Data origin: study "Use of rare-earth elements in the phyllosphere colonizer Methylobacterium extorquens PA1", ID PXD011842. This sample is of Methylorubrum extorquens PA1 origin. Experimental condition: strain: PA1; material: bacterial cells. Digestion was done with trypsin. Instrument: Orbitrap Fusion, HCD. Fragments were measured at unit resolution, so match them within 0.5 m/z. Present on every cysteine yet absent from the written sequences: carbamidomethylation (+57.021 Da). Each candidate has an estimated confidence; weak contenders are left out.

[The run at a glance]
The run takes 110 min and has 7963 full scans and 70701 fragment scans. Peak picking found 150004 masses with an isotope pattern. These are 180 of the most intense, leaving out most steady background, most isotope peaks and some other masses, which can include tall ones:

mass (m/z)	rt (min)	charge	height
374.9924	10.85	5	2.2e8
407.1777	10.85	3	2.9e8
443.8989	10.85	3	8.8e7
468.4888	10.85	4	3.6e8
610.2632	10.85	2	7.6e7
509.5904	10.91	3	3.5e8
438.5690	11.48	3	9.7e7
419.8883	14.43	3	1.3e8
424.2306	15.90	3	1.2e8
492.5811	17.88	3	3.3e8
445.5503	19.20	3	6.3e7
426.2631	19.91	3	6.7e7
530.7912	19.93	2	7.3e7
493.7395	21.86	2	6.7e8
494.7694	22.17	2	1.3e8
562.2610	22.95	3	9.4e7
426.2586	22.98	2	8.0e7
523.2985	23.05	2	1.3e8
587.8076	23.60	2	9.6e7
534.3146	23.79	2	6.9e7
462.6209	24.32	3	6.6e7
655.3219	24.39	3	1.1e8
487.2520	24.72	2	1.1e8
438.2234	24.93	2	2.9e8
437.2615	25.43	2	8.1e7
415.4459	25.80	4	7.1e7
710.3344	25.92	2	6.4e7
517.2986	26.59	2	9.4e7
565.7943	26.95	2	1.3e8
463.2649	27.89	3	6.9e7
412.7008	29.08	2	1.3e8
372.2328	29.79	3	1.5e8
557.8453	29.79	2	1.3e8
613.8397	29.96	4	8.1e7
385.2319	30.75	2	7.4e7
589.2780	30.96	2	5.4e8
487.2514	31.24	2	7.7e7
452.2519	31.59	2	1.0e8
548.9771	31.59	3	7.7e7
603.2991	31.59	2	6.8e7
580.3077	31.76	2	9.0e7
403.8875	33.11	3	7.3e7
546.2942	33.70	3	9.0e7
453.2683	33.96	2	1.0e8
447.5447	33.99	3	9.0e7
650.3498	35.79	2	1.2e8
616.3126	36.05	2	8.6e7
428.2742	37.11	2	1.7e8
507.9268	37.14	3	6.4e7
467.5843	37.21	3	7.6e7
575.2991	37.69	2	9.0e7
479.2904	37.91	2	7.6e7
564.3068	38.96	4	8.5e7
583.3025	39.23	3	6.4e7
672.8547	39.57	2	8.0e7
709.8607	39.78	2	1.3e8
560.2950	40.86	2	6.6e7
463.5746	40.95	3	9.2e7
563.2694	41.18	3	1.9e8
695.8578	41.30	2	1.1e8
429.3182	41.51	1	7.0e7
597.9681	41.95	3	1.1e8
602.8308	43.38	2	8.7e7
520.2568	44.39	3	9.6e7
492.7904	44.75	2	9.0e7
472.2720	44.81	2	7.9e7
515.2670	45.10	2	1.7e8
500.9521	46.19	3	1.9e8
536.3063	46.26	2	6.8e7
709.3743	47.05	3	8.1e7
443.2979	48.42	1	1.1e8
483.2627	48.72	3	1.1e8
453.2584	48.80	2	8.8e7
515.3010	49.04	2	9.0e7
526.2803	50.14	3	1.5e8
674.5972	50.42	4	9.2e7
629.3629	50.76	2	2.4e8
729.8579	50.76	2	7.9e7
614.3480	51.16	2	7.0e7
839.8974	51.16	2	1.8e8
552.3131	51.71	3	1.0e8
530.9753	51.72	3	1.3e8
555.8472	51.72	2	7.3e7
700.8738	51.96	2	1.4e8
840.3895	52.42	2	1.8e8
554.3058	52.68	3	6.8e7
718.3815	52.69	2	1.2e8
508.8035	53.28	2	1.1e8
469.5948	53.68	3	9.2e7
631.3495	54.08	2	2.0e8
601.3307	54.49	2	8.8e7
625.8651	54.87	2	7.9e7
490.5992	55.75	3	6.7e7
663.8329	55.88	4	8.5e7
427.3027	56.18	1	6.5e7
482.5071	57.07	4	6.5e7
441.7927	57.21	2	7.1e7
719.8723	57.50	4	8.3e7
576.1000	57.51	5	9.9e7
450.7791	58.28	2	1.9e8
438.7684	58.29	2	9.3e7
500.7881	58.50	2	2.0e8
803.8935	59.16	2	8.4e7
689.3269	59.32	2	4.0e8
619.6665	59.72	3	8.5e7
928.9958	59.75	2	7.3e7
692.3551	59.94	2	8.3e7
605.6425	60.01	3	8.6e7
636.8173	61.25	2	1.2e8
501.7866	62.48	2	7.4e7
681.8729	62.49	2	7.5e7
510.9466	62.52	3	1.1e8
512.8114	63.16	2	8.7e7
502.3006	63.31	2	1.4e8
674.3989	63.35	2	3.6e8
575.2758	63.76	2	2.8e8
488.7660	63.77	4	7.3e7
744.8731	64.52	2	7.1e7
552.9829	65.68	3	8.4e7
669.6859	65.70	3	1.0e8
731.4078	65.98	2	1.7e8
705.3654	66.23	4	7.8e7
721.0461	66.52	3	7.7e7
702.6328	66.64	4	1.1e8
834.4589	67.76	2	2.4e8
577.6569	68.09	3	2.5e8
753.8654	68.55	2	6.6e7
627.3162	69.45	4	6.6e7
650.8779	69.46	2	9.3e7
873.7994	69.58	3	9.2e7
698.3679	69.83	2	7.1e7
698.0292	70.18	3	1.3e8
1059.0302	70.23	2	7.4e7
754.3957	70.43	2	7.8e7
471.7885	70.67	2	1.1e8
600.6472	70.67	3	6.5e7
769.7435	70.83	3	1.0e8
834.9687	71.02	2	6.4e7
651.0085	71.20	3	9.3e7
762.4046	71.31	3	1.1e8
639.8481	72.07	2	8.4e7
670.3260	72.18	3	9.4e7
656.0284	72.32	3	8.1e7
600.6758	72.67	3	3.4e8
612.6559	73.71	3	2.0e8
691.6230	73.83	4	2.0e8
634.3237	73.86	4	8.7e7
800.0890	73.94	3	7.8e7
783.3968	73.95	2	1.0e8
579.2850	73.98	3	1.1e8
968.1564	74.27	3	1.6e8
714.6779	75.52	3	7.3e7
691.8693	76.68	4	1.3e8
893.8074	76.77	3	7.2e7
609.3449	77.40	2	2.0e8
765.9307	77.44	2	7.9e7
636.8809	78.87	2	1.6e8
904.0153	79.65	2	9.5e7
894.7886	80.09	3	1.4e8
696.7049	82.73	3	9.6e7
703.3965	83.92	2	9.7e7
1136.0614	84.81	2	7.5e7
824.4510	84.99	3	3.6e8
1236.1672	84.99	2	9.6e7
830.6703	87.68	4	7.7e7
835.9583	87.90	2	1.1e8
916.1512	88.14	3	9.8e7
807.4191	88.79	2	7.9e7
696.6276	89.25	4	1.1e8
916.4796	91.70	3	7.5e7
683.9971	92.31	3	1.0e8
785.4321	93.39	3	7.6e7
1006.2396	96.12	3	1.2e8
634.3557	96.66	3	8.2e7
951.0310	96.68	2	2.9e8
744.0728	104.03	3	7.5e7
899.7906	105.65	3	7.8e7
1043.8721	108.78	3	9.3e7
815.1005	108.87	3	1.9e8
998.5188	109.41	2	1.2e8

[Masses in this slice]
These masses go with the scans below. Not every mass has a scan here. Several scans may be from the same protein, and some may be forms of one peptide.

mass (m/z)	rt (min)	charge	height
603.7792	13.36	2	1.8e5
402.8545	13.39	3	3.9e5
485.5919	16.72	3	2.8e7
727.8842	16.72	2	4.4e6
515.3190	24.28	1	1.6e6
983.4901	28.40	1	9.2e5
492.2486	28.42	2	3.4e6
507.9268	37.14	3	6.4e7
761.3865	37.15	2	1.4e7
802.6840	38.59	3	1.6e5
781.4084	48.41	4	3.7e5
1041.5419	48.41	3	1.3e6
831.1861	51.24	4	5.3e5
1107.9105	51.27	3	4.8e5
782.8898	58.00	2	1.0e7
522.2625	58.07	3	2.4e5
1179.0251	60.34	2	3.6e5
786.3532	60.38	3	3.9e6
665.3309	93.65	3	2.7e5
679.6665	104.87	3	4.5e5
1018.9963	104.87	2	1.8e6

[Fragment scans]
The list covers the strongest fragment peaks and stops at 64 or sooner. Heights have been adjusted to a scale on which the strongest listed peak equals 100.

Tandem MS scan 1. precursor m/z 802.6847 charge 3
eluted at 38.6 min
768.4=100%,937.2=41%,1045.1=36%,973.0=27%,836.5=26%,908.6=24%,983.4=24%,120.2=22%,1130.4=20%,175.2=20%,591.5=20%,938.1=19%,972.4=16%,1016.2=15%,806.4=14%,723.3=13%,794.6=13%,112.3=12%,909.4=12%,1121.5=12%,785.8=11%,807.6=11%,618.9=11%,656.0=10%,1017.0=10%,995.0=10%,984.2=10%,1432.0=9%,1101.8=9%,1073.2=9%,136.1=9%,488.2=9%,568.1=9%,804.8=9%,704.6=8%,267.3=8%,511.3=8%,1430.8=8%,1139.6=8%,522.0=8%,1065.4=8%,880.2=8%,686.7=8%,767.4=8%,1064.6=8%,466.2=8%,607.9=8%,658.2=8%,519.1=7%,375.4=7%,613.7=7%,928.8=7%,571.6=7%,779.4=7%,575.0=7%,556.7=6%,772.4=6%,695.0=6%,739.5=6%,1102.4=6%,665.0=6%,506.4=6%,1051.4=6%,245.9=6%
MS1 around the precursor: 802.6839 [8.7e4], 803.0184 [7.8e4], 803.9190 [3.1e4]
Top candidate: FGGGGSAGGNRFGGGGGGYGGGGGGGFDR
Chance of being right: 0.99
Source protein: Putative transcriptional regulator, cold shock protein (TK0001_2794, A0A1P8QSU0, Methylorubrum extorquens)
Fragment ions: 120.2 (imm F), 136.1 (imm Y), 175.2 (y1), 506.4 (a7), 618.9 (b15^2+), 704.6 (b18^2+), 779.4 (y9), 785.8 (b19^2+), 836.5 (y10), 880.2 (y20^2+), 908.6 (y21^2+), 937.2 (y22^2+), 972.4 (y23^2+), 1016.2 (y24^2+), 1065.4 (b12), 1073.2 (y26^2+), 1101.8 (y27^2+), 1130.4 (y28^2+)

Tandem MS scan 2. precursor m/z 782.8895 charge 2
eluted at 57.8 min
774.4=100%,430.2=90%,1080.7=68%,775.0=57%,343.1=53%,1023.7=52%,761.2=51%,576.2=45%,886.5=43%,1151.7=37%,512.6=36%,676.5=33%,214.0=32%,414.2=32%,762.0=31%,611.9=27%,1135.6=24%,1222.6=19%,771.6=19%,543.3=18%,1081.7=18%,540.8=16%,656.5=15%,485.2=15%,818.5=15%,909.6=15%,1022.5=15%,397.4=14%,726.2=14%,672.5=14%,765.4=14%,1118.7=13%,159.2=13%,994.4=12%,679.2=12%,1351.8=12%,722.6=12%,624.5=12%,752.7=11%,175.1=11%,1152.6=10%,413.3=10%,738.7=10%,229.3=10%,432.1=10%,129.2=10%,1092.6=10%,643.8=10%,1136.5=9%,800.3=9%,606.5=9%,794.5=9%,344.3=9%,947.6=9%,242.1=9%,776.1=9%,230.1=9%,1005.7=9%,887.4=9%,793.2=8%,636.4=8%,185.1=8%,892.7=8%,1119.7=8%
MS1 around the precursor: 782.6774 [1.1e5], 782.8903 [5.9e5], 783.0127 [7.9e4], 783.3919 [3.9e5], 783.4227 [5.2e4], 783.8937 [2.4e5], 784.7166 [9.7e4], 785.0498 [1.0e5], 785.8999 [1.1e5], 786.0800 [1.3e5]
Top candidate: (carb)-AVEAAGHDDLLPGTR
Chance of being right: 0.85
Source protein: Putative transcriptional regulator, cold shock protein (TK0001_2794, A0A1P8QSU0, Methylorubrum extorquens)
Fragment ions: 175.1 (y1), 214.0 (b2), 343.1 (b3), 413.3 (y4-NH3), 414.2 (b4), 430.2 (y4), 485.2 (b5), 512.6 (y9^2+), 540.8 (y10^2+), 543.3 (y5), 576.2 (y11^2+), 611.9 (y12^2+), 656.5 (y6), 676.5 (y13^2+), 679.2 (b7), 726.2 (y14^2+), 771.6 (y7), 794.5 (b8), 886.5 (y8), 887.4 (y8 iso1), 909.6 (b9), 1022.5 (b10), 1023.7 (y9), 1080.7 (y10), 1081.7 (y10 iso1), 1135.6 (b11), 1136.5 (b11 iso1), 1151.7 (y11), 1152.6 (y11 iso1), 1222.6 (y12), 1351.8 (y13)

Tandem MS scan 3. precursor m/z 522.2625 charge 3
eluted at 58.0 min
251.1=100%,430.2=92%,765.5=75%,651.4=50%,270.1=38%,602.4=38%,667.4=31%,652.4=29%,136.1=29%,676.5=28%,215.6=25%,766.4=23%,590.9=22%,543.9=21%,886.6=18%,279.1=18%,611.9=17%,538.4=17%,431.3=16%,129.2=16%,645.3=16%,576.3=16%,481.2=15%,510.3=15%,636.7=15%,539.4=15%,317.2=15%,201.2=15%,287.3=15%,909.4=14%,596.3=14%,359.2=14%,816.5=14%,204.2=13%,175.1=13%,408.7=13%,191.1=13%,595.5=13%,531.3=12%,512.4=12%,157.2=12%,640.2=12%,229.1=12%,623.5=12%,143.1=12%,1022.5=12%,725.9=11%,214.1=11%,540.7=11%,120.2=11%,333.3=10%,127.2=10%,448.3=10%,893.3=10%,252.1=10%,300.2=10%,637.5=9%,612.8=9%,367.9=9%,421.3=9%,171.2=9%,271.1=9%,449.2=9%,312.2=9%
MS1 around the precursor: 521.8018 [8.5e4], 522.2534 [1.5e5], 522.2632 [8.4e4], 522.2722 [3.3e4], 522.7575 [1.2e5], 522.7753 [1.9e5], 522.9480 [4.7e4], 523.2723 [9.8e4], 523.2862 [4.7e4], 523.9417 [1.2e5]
The same neutral mass as scan 2, in a different charge state and at about the same time. Shared peaks include scan 2's b10, y1, y4, y8, y11^2+, y12^2+, y13^2+ and y14^2+.
Top candidate: (carb)-AVEAAGHDDLLPGTR
Chance of being right: 0.80
Source protein: Putative transcriptional regulator, cold shock protein (TK0001_2794, A0A1P8QSU0, Methylorubrum extorquens), if the peptide is right
Fragment ions: 175.1 (y1), 214.1 (b2), 333.3 (y3), 430.2 (y4), 431.3 (y4 iso1), 576.3 (y11^2+), 611.9 (y12^2+), 645.3 (b13^2+), 667.4 (y13-H2O^2+), 676.5 (y13^2+), 725.9 (y14^2+), 886.6 (y8), 909.4 (b9), 1022.5 (b10)

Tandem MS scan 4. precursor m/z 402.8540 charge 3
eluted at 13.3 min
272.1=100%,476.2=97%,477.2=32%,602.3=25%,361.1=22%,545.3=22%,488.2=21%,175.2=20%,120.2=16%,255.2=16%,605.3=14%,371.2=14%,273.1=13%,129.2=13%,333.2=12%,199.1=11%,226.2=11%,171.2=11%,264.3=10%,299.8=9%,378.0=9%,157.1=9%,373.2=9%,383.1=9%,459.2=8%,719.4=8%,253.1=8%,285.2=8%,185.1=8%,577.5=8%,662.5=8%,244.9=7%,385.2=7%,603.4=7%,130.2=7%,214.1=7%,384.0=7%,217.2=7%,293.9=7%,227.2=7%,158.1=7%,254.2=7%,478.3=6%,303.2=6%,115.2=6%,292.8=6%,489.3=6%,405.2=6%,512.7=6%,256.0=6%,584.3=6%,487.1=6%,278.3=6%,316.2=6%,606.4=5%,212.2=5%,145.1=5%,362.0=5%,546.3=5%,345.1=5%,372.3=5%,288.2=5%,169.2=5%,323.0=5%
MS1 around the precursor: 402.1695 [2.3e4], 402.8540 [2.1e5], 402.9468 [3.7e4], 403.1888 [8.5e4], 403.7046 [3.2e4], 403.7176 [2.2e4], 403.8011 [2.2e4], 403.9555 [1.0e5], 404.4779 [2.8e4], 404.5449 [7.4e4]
Top candidate: RGFDEGGSEPR
Chance of being right: 0.99
Source protein: Putative transcriptional regulator, cold shock protein (TK0001_2794, A0A1P8QSU0, Methylorubrum extorquens)
Fragment ions: 157.1 (y1-H2O), 175.2 (y1), 214.1 (b2), 255.2 (y2-NH3), 264.3 (y5-H2O^2+), 272.1 (y2), 303.2 (b5^2+), 333.2 (a3), 361.1 (b3), 362.0 (b3 iso1), 459.2 (b4-NH3 or b9-H2O^2+), 476.2 (b4), 477.2 (b4 iso1), 488.2 (y4), 489.3 (y4 iso1), 545.3 (y5), 546.3 (y5 iso1), 602.3 (y6), 603.4 (y6 iso1), 605.3 (b5), 606.4 (b5 iso1), 719.4 (b7)

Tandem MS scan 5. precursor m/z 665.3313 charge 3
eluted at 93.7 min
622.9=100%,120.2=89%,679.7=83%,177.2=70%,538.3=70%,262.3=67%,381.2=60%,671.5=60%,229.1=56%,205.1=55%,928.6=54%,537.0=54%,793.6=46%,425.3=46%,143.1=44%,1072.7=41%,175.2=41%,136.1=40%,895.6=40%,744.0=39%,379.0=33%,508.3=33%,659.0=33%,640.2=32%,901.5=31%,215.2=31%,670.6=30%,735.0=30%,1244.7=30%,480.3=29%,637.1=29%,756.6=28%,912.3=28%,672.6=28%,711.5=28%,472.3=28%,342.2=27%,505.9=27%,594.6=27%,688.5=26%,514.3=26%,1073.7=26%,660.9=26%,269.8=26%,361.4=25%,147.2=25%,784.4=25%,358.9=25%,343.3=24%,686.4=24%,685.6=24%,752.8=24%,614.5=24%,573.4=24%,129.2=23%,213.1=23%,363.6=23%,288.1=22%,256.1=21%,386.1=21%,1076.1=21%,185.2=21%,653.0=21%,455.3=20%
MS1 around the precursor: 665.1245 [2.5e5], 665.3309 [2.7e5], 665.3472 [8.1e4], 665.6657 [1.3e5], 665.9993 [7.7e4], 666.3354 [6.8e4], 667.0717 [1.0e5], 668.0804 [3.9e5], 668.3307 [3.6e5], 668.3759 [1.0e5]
Top candidate: GFGFVELGDGSGDAFLHIR
Chance of being right: 0.99
Source protein: Putative transcriptional regulator, cold shock protein (TK0001_2794, A0A1P8QSU0, Methylorubrum extorquens)
Fragment ions: 120.2 (imm F), 175.2 (y1), 177.2 (a2), 205.1 (b2), 213.1 (y3^2+), 262.3 (b3), 269.8 (y4^2+), 288.1 (y2), 379.0 (y6^2+), 425.3 (y3), 480.3 (a5), 508.3 (b5 or y9^2+), 537.0 (y10^2+), 538.3 (y4), 594.6 (y11^2+), 622.9 (y12^2+), 679.7 (y13^2+), 685.6 (y5), 735.0 (y14-H2O^2+), 744.0 (y14^2+), 756.6 (y6), 784.4 (y15-H2O^2+), 793.6 (y15^2+), 895.6 (y17^2+), 928.6 (y8), 1072.7 (y10), 1073.7 (y10 iso1), 1244.7 (y12)

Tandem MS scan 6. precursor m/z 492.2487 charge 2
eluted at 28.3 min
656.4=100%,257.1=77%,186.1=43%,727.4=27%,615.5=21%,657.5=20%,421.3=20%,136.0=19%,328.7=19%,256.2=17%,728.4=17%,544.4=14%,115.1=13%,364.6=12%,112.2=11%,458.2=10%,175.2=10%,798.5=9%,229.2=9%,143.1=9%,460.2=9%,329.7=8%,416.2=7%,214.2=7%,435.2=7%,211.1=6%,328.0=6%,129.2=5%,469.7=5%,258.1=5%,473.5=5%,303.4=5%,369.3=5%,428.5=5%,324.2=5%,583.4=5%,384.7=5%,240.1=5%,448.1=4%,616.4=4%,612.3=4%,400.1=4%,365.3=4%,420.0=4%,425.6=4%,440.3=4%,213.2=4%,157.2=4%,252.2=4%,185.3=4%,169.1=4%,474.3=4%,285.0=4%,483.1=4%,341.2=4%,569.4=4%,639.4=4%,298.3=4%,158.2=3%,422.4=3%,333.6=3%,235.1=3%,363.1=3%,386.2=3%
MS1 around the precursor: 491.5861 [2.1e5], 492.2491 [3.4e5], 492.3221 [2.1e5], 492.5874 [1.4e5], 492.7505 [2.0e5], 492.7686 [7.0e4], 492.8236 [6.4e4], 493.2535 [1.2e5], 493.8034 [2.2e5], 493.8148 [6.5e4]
Top candidate: (carb)-AAAAPTGPER
Chance of being right: 0.85
Source protein: Putative transcriptional regulator, cold shock protein (TK0001_2794, A0A1P8QSU0, Methylorubrum extorquens)
Fragment ions: 115.1 (b1), 157.2 (y1-H2O), 175.2 (y1), 186.1 (b2), 229.2 (a3), 257.1 (b3), 328.7 (y6^2+), 364.6 (y7^2+), 440.3 (y4-H2O), 458.2 (y4), 583.4 (b7), 639.4 (y6-NH3), 656.4 (y6), 657.5 (y6 iso1), 727.4 (y7), 798.5 (y8)

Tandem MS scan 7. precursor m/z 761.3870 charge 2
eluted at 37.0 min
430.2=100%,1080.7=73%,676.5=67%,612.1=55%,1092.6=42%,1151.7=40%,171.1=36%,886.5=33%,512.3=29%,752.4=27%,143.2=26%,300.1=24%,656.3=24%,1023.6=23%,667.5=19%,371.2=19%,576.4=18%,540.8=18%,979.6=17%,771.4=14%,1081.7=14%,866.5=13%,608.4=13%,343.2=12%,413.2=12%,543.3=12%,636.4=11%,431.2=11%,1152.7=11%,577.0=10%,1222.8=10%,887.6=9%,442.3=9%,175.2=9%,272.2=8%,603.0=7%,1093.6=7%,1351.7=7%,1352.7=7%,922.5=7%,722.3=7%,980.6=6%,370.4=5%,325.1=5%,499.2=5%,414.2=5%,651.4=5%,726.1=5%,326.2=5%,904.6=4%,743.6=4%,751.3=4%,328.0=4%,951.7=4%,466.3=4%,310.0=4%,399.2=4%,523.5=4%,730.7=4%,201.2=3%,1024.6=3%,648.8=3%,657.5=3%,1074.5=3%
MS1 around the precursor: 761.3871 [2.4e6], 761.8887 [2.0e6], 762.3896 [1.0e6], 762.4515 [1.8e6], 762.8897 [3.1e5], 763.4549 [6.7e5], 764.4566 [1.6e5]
Compared with scan 2, this peptide measures about 43.01 Da lighter. The peaks in common include scan 2's y10^2+, y11, y11^2+, y12, y12^2+, y13, y13^2+ and y14^2+. Shifted by that mass: scan 2's b2 to 171.1, b3 to 300.1, b4 to 371.2, b5 to 442.3, b7 to 636.4.
Top candidate: AVEAAGHDDLLPGTR
Chance of being right: 0.99
Source protein: Putative transcriptional regulator, cold shock protein (TK0001_2794, A0A1P8QSU0, Methylorubrum extorquens)
Fragment ions: 143.2 (a2), 171.1 (b2), 175.2 (y1), 272.2 (a3), 300.1 (b3), 343.2 (a4), 371.2 (b4), 413.2 (y4-NH3), 430.2 (y4), 431.2 (y4 iso1), 442.3 (b5), 499.2 (b6), 512.3 (y9^2+), 540.8 (y10^2+), 543.3 (y5), 576.4 (y11^2+), 608.4 (a7), 612.1 (y12^2+), 636.4 (b7), 656.3 (y6), 657.5 (y6 iso1), 667.5 (y13-H2O^2+), 676.5 (y13^2+), 726.1 (y14^2+), 751.3 (b8), 752.4 (parent-H2O^2+), 771.4 (y7), 866.5 (b9), 886.5 (y8), 887.6 (y8 iso1), 979.6 (b10), 980.6 (b10 iso1), 1023.6 (y9), 1024.6 (y9 iso1), 1074.5 (b11-H2O), 1080.7 (y10), 1081.7 (y10 iso1), 1092.6 (b11), 1093.6 (b11 iso1), 1151.7 (y11), 1152.7 (y11 iso1), 1222.8 (y12), 1351.7 (y13), 1352.7 (y13 iso1)

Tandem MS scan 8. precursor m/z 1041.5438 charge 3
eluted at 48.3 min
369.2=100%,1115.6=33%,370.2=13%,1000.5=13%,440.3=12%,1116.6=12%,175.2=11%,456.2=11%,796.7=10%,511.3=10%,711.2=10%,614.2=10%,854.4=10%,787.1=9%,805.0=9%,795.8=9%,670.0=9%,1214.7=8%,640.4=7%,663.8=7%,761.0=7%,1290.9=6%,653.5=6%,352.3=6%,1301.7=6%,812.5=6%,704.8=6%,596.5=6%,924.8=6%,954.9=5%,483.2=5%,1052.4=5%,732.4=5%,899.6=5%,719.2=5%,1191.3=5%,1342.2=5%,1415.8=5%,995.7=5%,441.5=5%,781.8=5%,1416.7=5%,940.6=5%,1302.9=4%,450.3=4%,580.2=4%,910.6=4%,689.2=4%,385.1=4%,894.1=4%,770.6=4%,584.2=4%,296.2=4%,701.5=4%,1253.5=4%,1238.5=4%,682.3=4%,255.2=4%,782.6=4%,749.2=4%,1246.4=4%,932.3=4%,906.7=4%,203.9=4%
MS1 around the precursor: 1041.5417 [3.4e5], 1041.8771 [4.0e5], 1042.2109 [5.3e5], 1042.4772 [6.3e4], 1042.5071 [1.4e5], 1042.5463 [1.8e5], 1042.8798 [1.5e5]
Top candidate: LTVQTAQGQKGPQVTAVNSVDTSTAEAAPPR
Chance of being right: 0.99
Source protein: Putative transcriptional regulator, cold shock protein (TK0001_2794, A0A1P8QSU0, Methylorubrum extorquens)
Fragment ions: 175.2 (y1), 255.2 (y2-NH3), 296.2 (b3-H2O), 352.3 (y3-NH3), 369.2 (y3), 370.2 (y3 iso1), 440.3 (y4), 441.5 (y4 iso1), 450.3 (y9^2+), 511.3 (y5), 640.4 (y6), 795.8 (b16-H2O^2+), 796.7 (b16-NH3^2+), 805.0 (b16^2+), 812.5 (y8), 854.4 (b17^2+), 1000.5 (y10), 1115.6 (y11), 1116.6 (y11 iso1), 1191.3 (y24^2+), 1214.7 (y12), 1290.9 (y26^2+), 1301.7 (y13), 1302.9 (y13 iso1), 1342.2 (b27^2+), 1415.8 (y14), 1416.7 (y14 iso1)

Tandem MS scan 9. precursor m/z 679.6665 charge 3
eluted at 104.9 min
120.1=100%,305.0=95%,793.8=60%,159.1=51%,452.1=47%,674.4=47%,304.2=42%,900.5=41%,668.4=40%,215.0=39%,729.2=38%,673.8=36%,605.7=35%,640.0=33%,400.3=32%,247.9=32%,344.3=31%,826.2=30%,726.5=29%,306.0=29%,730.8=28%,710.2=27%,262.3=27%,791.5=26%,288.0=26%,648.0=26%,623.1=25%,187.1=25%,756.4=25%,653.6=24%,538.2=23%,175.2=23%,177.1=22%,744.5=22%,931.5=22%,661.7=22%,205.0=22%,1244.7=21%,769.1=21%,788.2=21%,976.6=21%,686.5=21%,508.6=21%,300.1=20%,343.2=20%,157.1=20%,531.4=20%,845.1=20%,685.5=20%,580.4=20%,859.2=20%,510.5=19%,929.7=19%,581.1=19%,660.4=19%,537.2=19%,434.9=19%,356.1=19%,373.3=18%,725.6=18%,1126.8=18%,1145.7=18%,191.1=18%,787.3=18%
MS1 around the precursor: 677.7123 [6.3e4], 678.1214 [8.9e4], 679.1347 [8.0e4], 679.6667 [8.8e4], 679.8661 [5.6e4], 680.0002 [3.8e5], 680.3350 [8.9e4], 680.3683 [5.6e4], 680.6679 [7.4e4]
Compared with scan 5, the neutral mass is about 43.01 Da heavier. Shared peaks include scan 5's y2, y4, y5, y6, y10^2+, y12, y12^2+ and y15^2+. Shifted by that mass: scan 5's b2 to 247.9, b3 to 305.0.
Top candidate: (carb)-GFGFVELGDGSGDAFLHIR
Chance of being right: 0.85
Source protein: Putative transcriptional regulator, cold shock protein (TK0001_2794, A0A1P8QSU0, Methylorubrum extorquens)
Fragment ions: 120.1 (imm F), 175.2 (y1), 247.9 (b2), 288.0 (y2), 305.0 (b3), 343.2 (y5^2+), 452.1 (b4), 508.6 (y9^2+), 537.2 (y10^2+), 538.2 (y4), 623.1 (y12^2+), 673.8 (parent-H2O^3+), 685.5 (y5), 756.4 (y6), 793.8 (y15^2+), 1244.7 (y12)

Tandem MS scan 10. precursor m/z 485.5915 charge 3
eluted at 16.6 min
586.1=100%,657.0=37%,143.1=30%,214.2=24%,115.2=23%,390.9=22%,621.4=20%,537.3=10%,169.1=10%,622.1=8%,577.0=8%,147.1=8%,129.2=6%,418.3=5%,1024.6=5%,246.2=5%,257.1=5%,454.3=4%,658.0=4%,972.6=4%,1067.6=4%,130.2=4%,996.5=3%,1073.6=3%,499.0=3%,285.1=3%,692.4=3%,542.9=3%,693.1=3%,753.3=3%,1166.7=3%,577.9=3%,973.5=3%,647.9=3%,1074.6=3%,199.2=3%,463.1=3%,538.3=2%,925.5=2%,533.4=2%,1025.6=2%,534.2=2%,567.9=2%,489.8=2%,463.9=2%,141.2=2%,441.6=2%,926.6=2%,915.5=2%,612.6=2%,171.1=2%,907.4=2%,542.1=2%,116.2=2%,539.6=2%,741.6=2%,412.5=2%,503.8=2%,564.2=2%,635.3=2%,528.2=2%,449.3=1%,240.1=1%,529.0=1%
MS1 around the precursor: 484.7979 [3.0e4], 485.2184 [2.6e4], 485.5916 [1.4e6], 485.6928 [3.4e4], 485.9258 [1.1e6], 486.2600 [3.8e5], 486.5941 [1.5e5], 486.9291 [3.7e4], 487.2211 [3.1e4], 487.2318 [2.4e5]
Top candidate: AAAAPTGPERDATVK
Chance of being right: 0.99
Source protein: Putative transcriptional regulator, cold shock protein (TK0001_2794, A0A1P8QSU0, Methylorubrum extorquens)
Fragment ions: 115.2 (a2), 143.1 (b2), 147.1 (y1), 214.2 (b3), 246.2 (y2), 285.1 (b4), 390.9 (y11^3+), 418.3 (y4), 537.3 (y10^2+), 577.0 (y11-H2O^2+), 586.1 (y11^2+), 621.4 (y12^2+), 647.9 (y13-H2O^2+), 657.0 (y13^2+), 692.4 (y14^2+), 915.5 (y8), 972.6 (y9), 973.5 (y9 iso1), 1073.6 (y10), 1074.6 (y10 iso1)

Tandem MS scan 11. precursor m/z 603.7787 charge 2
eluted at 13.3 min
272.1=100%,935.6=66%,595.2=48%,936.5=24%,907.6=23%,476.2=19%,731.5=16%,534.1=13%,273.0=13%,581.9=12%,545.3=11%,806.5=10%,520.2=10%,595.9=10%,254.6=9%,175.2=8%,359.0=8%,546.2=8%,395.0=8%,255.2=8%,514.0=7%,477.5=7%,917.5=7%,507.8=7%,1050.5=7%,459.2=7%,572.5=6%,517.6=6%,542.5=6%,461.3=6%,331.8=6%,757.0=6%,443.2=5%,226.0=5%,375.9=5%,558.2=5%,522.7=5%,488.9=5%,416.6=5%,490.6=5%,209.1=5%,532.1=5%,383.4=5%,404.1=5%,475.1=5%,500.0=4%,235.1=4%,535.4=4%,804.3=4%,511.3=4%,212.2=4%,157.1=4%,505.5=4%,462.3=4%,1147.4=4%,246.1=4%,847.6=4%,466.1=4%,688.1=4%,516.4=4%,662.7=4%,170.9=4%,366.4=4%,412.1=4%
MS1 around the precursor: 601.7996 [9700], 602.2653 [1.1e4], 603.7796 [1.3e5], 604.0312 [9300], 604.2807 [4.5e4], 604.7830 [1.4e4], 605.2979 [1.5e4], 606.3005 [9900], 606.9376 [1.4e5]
The same neutral mass as scan 4, in a different charge state and at about the same time. Shared peaks include that scan's b4, y1, y2 and y5.
Top candidate: RGFDEGGSEPR
Chance of being right: 0.99
Source protein: Putative transcriptional regulator, cold shock protein (TK0001_2794, A0A1P8QSU0, Methylorubrum extorquens)
Fragment ions: 157.1 (y1-H2O), 175.2 (y1), 255.2 (y2-NH3), 272.1 (y2), 366.4 (y7^2+), 459.2 (b4-NH3), 476.2 (b4), 545.3 (y5), 595.2 (parent-H2O^2+), 731.5 (y7), 806.5 (b8), 917.5 (b9-H2O), 935.6 (b9), 936.5 (b9 iso1), 1050.5 (y10)

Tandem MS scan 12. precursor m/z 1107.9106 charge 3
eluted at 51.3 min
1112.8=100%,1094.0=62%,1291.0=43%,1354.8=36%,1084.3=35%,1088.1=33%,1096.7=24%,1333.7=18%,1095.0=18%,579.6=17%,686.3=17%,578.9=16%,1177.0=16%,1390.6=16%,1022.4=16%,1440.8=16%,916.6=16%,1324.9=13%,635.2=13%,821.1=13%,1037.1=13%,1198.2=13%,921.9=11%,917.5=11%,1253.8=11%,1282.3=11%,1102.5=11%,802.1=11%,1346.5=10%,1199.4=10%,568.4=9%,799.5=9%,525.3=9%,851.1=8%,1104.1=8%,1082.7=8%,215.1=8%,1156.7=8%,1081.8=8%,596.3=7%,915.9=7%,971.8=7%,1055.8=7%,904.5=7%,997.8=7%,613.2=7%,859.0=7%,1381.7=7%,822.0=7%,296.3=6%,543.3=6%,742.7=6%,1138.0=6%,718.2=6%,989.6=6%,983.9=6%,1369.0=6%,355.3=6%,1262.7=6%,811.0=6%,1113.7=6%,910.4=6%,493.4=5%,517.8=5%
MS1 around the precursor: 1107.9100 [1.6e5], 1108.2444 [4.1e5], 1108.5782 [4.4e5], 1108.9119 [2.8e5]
Top candidate: LTVQTAQGQK(carb)GPQVTAVNSVDTSTAEAAPPRR
Chance of being right: 0.90
Source protein: Putative transcriptional regulator, cold shock protein (TK0001_2794, A0A1P8QSU0, Methylorubrum extorquens)
Fragment ions: 215.1 (b2), 296.3 (b3-H2O), 525.3 (y4), 543.3 (b5), 799.5 (b8), 910.4 (b9-NH3), 921.9 (y18^2+), 971.8 (y19^2+), 1055.8 (y10), 1084.3 (y21^2+), 1112.8 (y22^2+), 1156.7 (y11), 1198.2 (y23^2+), 1291.0 (y25^2+), 1354.8 (y26^2+), 1390.6 (y27^2+ or b28-H2O^2+), 1440.8 (y28^2+)

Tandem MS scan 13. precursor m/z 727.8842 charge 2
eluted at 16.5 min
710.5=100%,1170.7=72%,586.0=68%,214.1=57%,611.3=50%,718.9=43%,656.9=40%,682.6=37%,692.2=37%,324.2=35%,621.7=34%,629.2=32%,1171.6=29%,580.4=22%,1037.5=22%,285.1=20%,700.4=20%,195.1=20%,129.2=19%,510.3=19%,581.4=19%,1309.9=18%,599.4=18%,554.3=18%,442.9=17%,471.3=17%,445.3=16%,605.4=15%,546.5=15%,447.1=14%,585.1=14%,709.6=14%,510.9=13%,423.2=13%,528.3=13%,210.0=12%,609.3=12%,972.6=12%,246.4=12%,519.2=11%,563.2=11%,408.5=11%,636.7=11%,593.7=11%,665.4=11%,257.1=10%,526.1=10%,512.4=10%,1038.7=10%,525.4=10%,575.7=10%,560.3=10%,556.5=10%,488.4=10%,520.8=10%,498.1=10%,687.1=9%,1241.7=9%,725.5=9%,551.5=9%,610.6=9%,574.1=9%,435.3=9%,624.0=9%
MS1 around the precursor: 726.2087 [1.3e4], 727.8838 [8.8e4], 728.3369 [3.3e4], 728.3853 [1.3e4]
Same neutral mass as scan 10, in a different charge state and at about the same time. The peaks in common include that scan's b3, b4, y2, y9, y11^2+, y12^2+, y13^2+ and y14^2+.
Top candidate: AAAAPTGPERDATVK
Chance of being right: 0.99
Source protein: Putative transcriptional regulator, cold shock protein (TK0001_2794, A0A1P8QSU0, Methylorubrum extorquens)
Fragment ions: 129.2 (y1-H2O), 214.1 (b3), 246.4 (y2), 257.1 (a4), 285.1 (b4), 586.0 (y11^2+), 605.4 (b13^2+), 621.7 (y12^2+), 656.9 (y13^2+), 692.2 (y14^2+), 718.9 (parent-H2O^2+), 972.6 (y9), 1037.5 (b11), 1038.7 (b11 iso1), 1170.7 (y11), 1171.6 (y11 iso1), 1241.7 (y12)

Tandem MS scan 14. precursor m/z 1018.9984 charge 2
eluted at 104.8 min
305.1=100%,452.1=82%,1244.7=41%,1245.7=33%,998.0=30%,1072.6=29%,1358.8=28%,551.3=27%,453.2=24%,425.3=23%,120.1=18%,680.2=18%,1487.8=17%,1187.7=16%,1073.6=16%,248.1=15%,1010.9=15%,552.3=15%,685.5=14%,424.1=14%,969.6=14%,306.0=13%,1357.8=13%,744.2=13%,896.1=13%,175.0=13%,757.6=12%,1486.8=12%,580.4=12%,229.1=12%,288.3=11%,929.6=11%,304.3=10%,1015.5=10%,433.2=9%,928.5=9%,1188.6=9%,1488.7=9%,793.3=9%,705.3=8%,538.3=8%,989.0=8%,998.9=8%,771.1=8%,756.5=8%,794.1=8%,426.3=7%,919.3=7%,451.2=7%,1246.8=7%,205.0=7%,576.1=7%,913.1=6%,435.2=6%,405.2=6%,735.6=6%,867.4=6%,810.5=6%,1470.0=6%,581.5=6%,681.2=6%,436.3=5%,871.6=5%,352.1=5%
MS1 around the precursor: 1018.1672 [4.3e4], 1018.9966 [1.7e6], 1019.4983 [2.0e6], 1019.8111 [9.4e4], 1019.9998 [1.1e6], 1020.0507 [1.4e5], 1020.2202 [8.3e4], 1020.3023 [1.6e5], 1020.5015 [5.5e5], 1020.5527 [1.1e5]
Same neutral mass as scan 9, in a different charge state and at about the same time. The peaks in common include that scan's b3, b4, y1, y2, y4, y5, y6 and y12.
Top candidate: (carb)-GFGFVELGDGSGDAFLHIR
Chance of being right: 0.90
Source protein: Putative transcriptional regulator, cold shock protein (TK0001_2794, A0A1P8QSU0, Methylorubrum extorquens)
Fragment ions: 120.1 (imm F), 175.0 (y1), 248.1 (b2), 288.3 (y2), 305.1 (b3), 424.1 (a4), 425.3 (y3), 426.3 (y3 iso1), 435.2 (b4-NH3), 452.1 (b4), 453.2 (b4 iso1), 538.3 (y4), 551.3 (b5), 680.2 (b6), 681.2 (b6 iso1), 685.5 (y5), 744.2 (y14^2+), 756.5 (y6), 793.3 (b7), 871.6 (y7), 928.5 (y8), 1015.5 (y9), 1072.6 (y10), 1073.6 (y10 iso1), 1187.7 (y11), 1188.6 (y11 iso1), 1244.7 (y12), 1245.7 (y12 iso1), 1357.8 (y13), 1486.8 (y14)

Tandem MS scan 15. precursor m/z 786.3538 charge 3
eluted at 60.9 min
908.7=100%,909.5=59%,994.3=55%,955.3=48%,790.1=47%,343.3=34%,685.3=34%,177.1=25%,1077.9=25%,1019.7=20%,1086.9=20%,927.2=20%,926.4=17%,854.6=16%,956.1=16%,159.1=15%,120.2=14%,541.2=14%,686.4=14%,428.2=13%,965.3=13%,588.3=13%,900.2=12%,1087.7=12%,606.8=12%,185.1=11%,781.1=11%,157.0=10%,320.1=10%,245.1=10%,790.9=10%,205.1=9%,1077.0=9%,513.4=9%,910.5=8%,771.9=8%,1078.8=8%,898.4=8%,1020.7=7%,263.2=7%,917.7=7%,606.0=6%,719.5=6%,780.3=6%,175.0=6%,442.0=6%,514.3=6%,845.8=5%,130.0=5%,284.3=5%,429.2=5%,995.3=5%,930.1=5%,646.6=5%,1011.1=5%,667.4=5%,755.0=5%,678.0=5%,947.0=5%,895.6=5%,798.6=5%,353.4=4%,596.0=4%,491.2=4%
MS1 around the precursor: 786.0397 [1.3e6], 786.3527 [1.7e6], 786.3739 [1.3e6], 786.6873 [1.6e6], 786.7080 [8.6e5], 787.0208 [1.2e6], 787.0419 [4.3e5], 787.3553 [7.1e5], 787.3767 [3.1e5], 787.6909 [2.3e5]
Top candidate: GFDEGGSEPRWPDELPPSGGDR
Chance of being right: 0.99
Source protein: Putative transcriptional regulator, cold shock protein (TK0001_2794, A0A1P8QSU0, Methylorubrum extorquens)
Fragment ions: 120.2 (imm F), 157.0 (y1-H2O), 159.1 (imm W), 175.0 (y1), 177.1 (a2), 205.1 (b2), 320.1 (b3), 343.3 (y7^2+), 491.2 (y5), 588.3 (y6), 667.4 (y7-H2O), 685.3 (y7), 686.4 (y7 iso1), 790.1 (y14^2+), 798.6 (y8), 854.6 (y15^2+), 926.4 (y17^2+), 955.3 (y18^2+), 1019.7 (y19^2+), 1077.0 (y20^2+)

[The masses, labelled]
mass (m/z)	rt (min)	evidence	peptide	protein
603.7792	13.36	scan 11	RGFDEGGSEPR	Putative transcriptional regulator, cold shock protein (A0A1P8QSU0)
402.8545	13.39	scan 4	RGFDEGGSEPR	Putative transcriptional regulator, cold shock protein (A0A1P8QSU0)
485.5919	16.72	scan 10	AAAAPTGPERDATVK	Putative transcriptional regulator, cold shock protein (A0A1P8QSU0)
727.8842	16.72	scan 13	AAAAPTGPERDATVK	Putative transcriptional regulator, cold shock protein (A0A1P8QSU0)
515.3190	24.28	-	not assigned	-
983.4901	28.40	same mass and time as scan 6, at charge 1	(carb)-AAAAPTGPER	Putative transcriptional regulator, cold shock protein (A0A1P8QSU0)
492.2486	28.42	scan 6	(carb)-AAAAPTGPER	Putative transcriptional regulator, cold shock protein (A0A1P8QSU0)
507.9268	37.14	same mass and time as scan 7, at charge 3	AVEAAGHDDLLPGTR	Putative transcriptional regulator, cold shock protein (A0A1P8QSU0)
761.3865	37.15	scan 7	AVEAAGHDDLLPGTR	Putative transcriptional regulator, cold shock protein (A0A1P8QSU0)
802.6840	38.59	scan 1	FGGGGSAGGNRFGGGGGGYGGGGGGGFDR	Putative transcriptional regulator, cold shock protein (A0A1P8QSU0)
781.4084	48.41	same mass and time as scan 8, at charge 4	LTVQTAQGQKGPQVTAVNSVDTSTAEAAPPR	Putative transcriptional regulator, cold shock protein (A0A1P8QSU0)
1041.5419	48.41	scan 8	LTVQTAQGQKGPQVTAVNSVDTSTAEAAPPR	Putative transcriptional regulator, cold shock protein (A0A1P8QSU0)
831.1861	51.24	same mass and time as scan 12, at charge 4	LTVQTAQGQK(carb)GPQVTAVNSVDTSTAEAAPPRR	Putative transcriptional regulator, cold shock protein (A0A1P8QSU0)
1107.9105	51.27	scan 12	LTVQTAQGQK(carb)GPQVTAVNSVDTSTAEAAPPRR	Putative transcriptional regulator, cold shock protein (A0A1P8QSU0)
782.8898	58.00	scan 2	(carb)-AVEAAGHDDLLPGTR	Putative transcriptional regulator, cold shock protein (A0A1P8QSU0)
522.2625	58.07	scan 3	(carb)-AVEAAGHDDLLPGTR (uncertain)	Putative transcriptional regulator, cold shock protein (A0A1P8QSU0), if the peptide is right
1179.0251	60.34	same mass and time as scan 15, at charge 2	GFDEGGSEPRWPDELPPSGGDR	Putative transcriptional regulator, cold shock protein (A0A1P8QSU0)
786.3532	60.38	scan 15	GFDEGGSEPRWPDELPPSGGDR	Putative transcriptional regulator, cold shock protein (A0A1P8QSU0)
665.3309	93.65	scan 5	GFGFVELGDGSGDAFLHIR	Putative transcriptional regulator, cold shock protein (A0A1P8QSU0)
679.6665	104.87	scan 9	(carb)-GFGFVELGDGSGDAFLHIR	Putative transcriptional regulator, cold shock protein (A0A1P8QSU0)
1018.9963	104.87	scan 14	(carb)-GFGFVELGDGSGDAFLHIR	Putative transcriptional regulator, cold shock protein (A0A1P8QSU0)

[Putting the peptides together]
- Scans 1, 2, 4, 5, 6, 7, 8, 9, 10, 11, 12, 13, 14 and 15: 9 peptides of Putative transcriptional regulator, cold shock protein (TK0001_2794, A0A1P8QSU0, Methylorubrum extorquens). These scans cover residues 13-64, 69-83 and 90-155 of its 279 residues. Scan 3 may belong here too.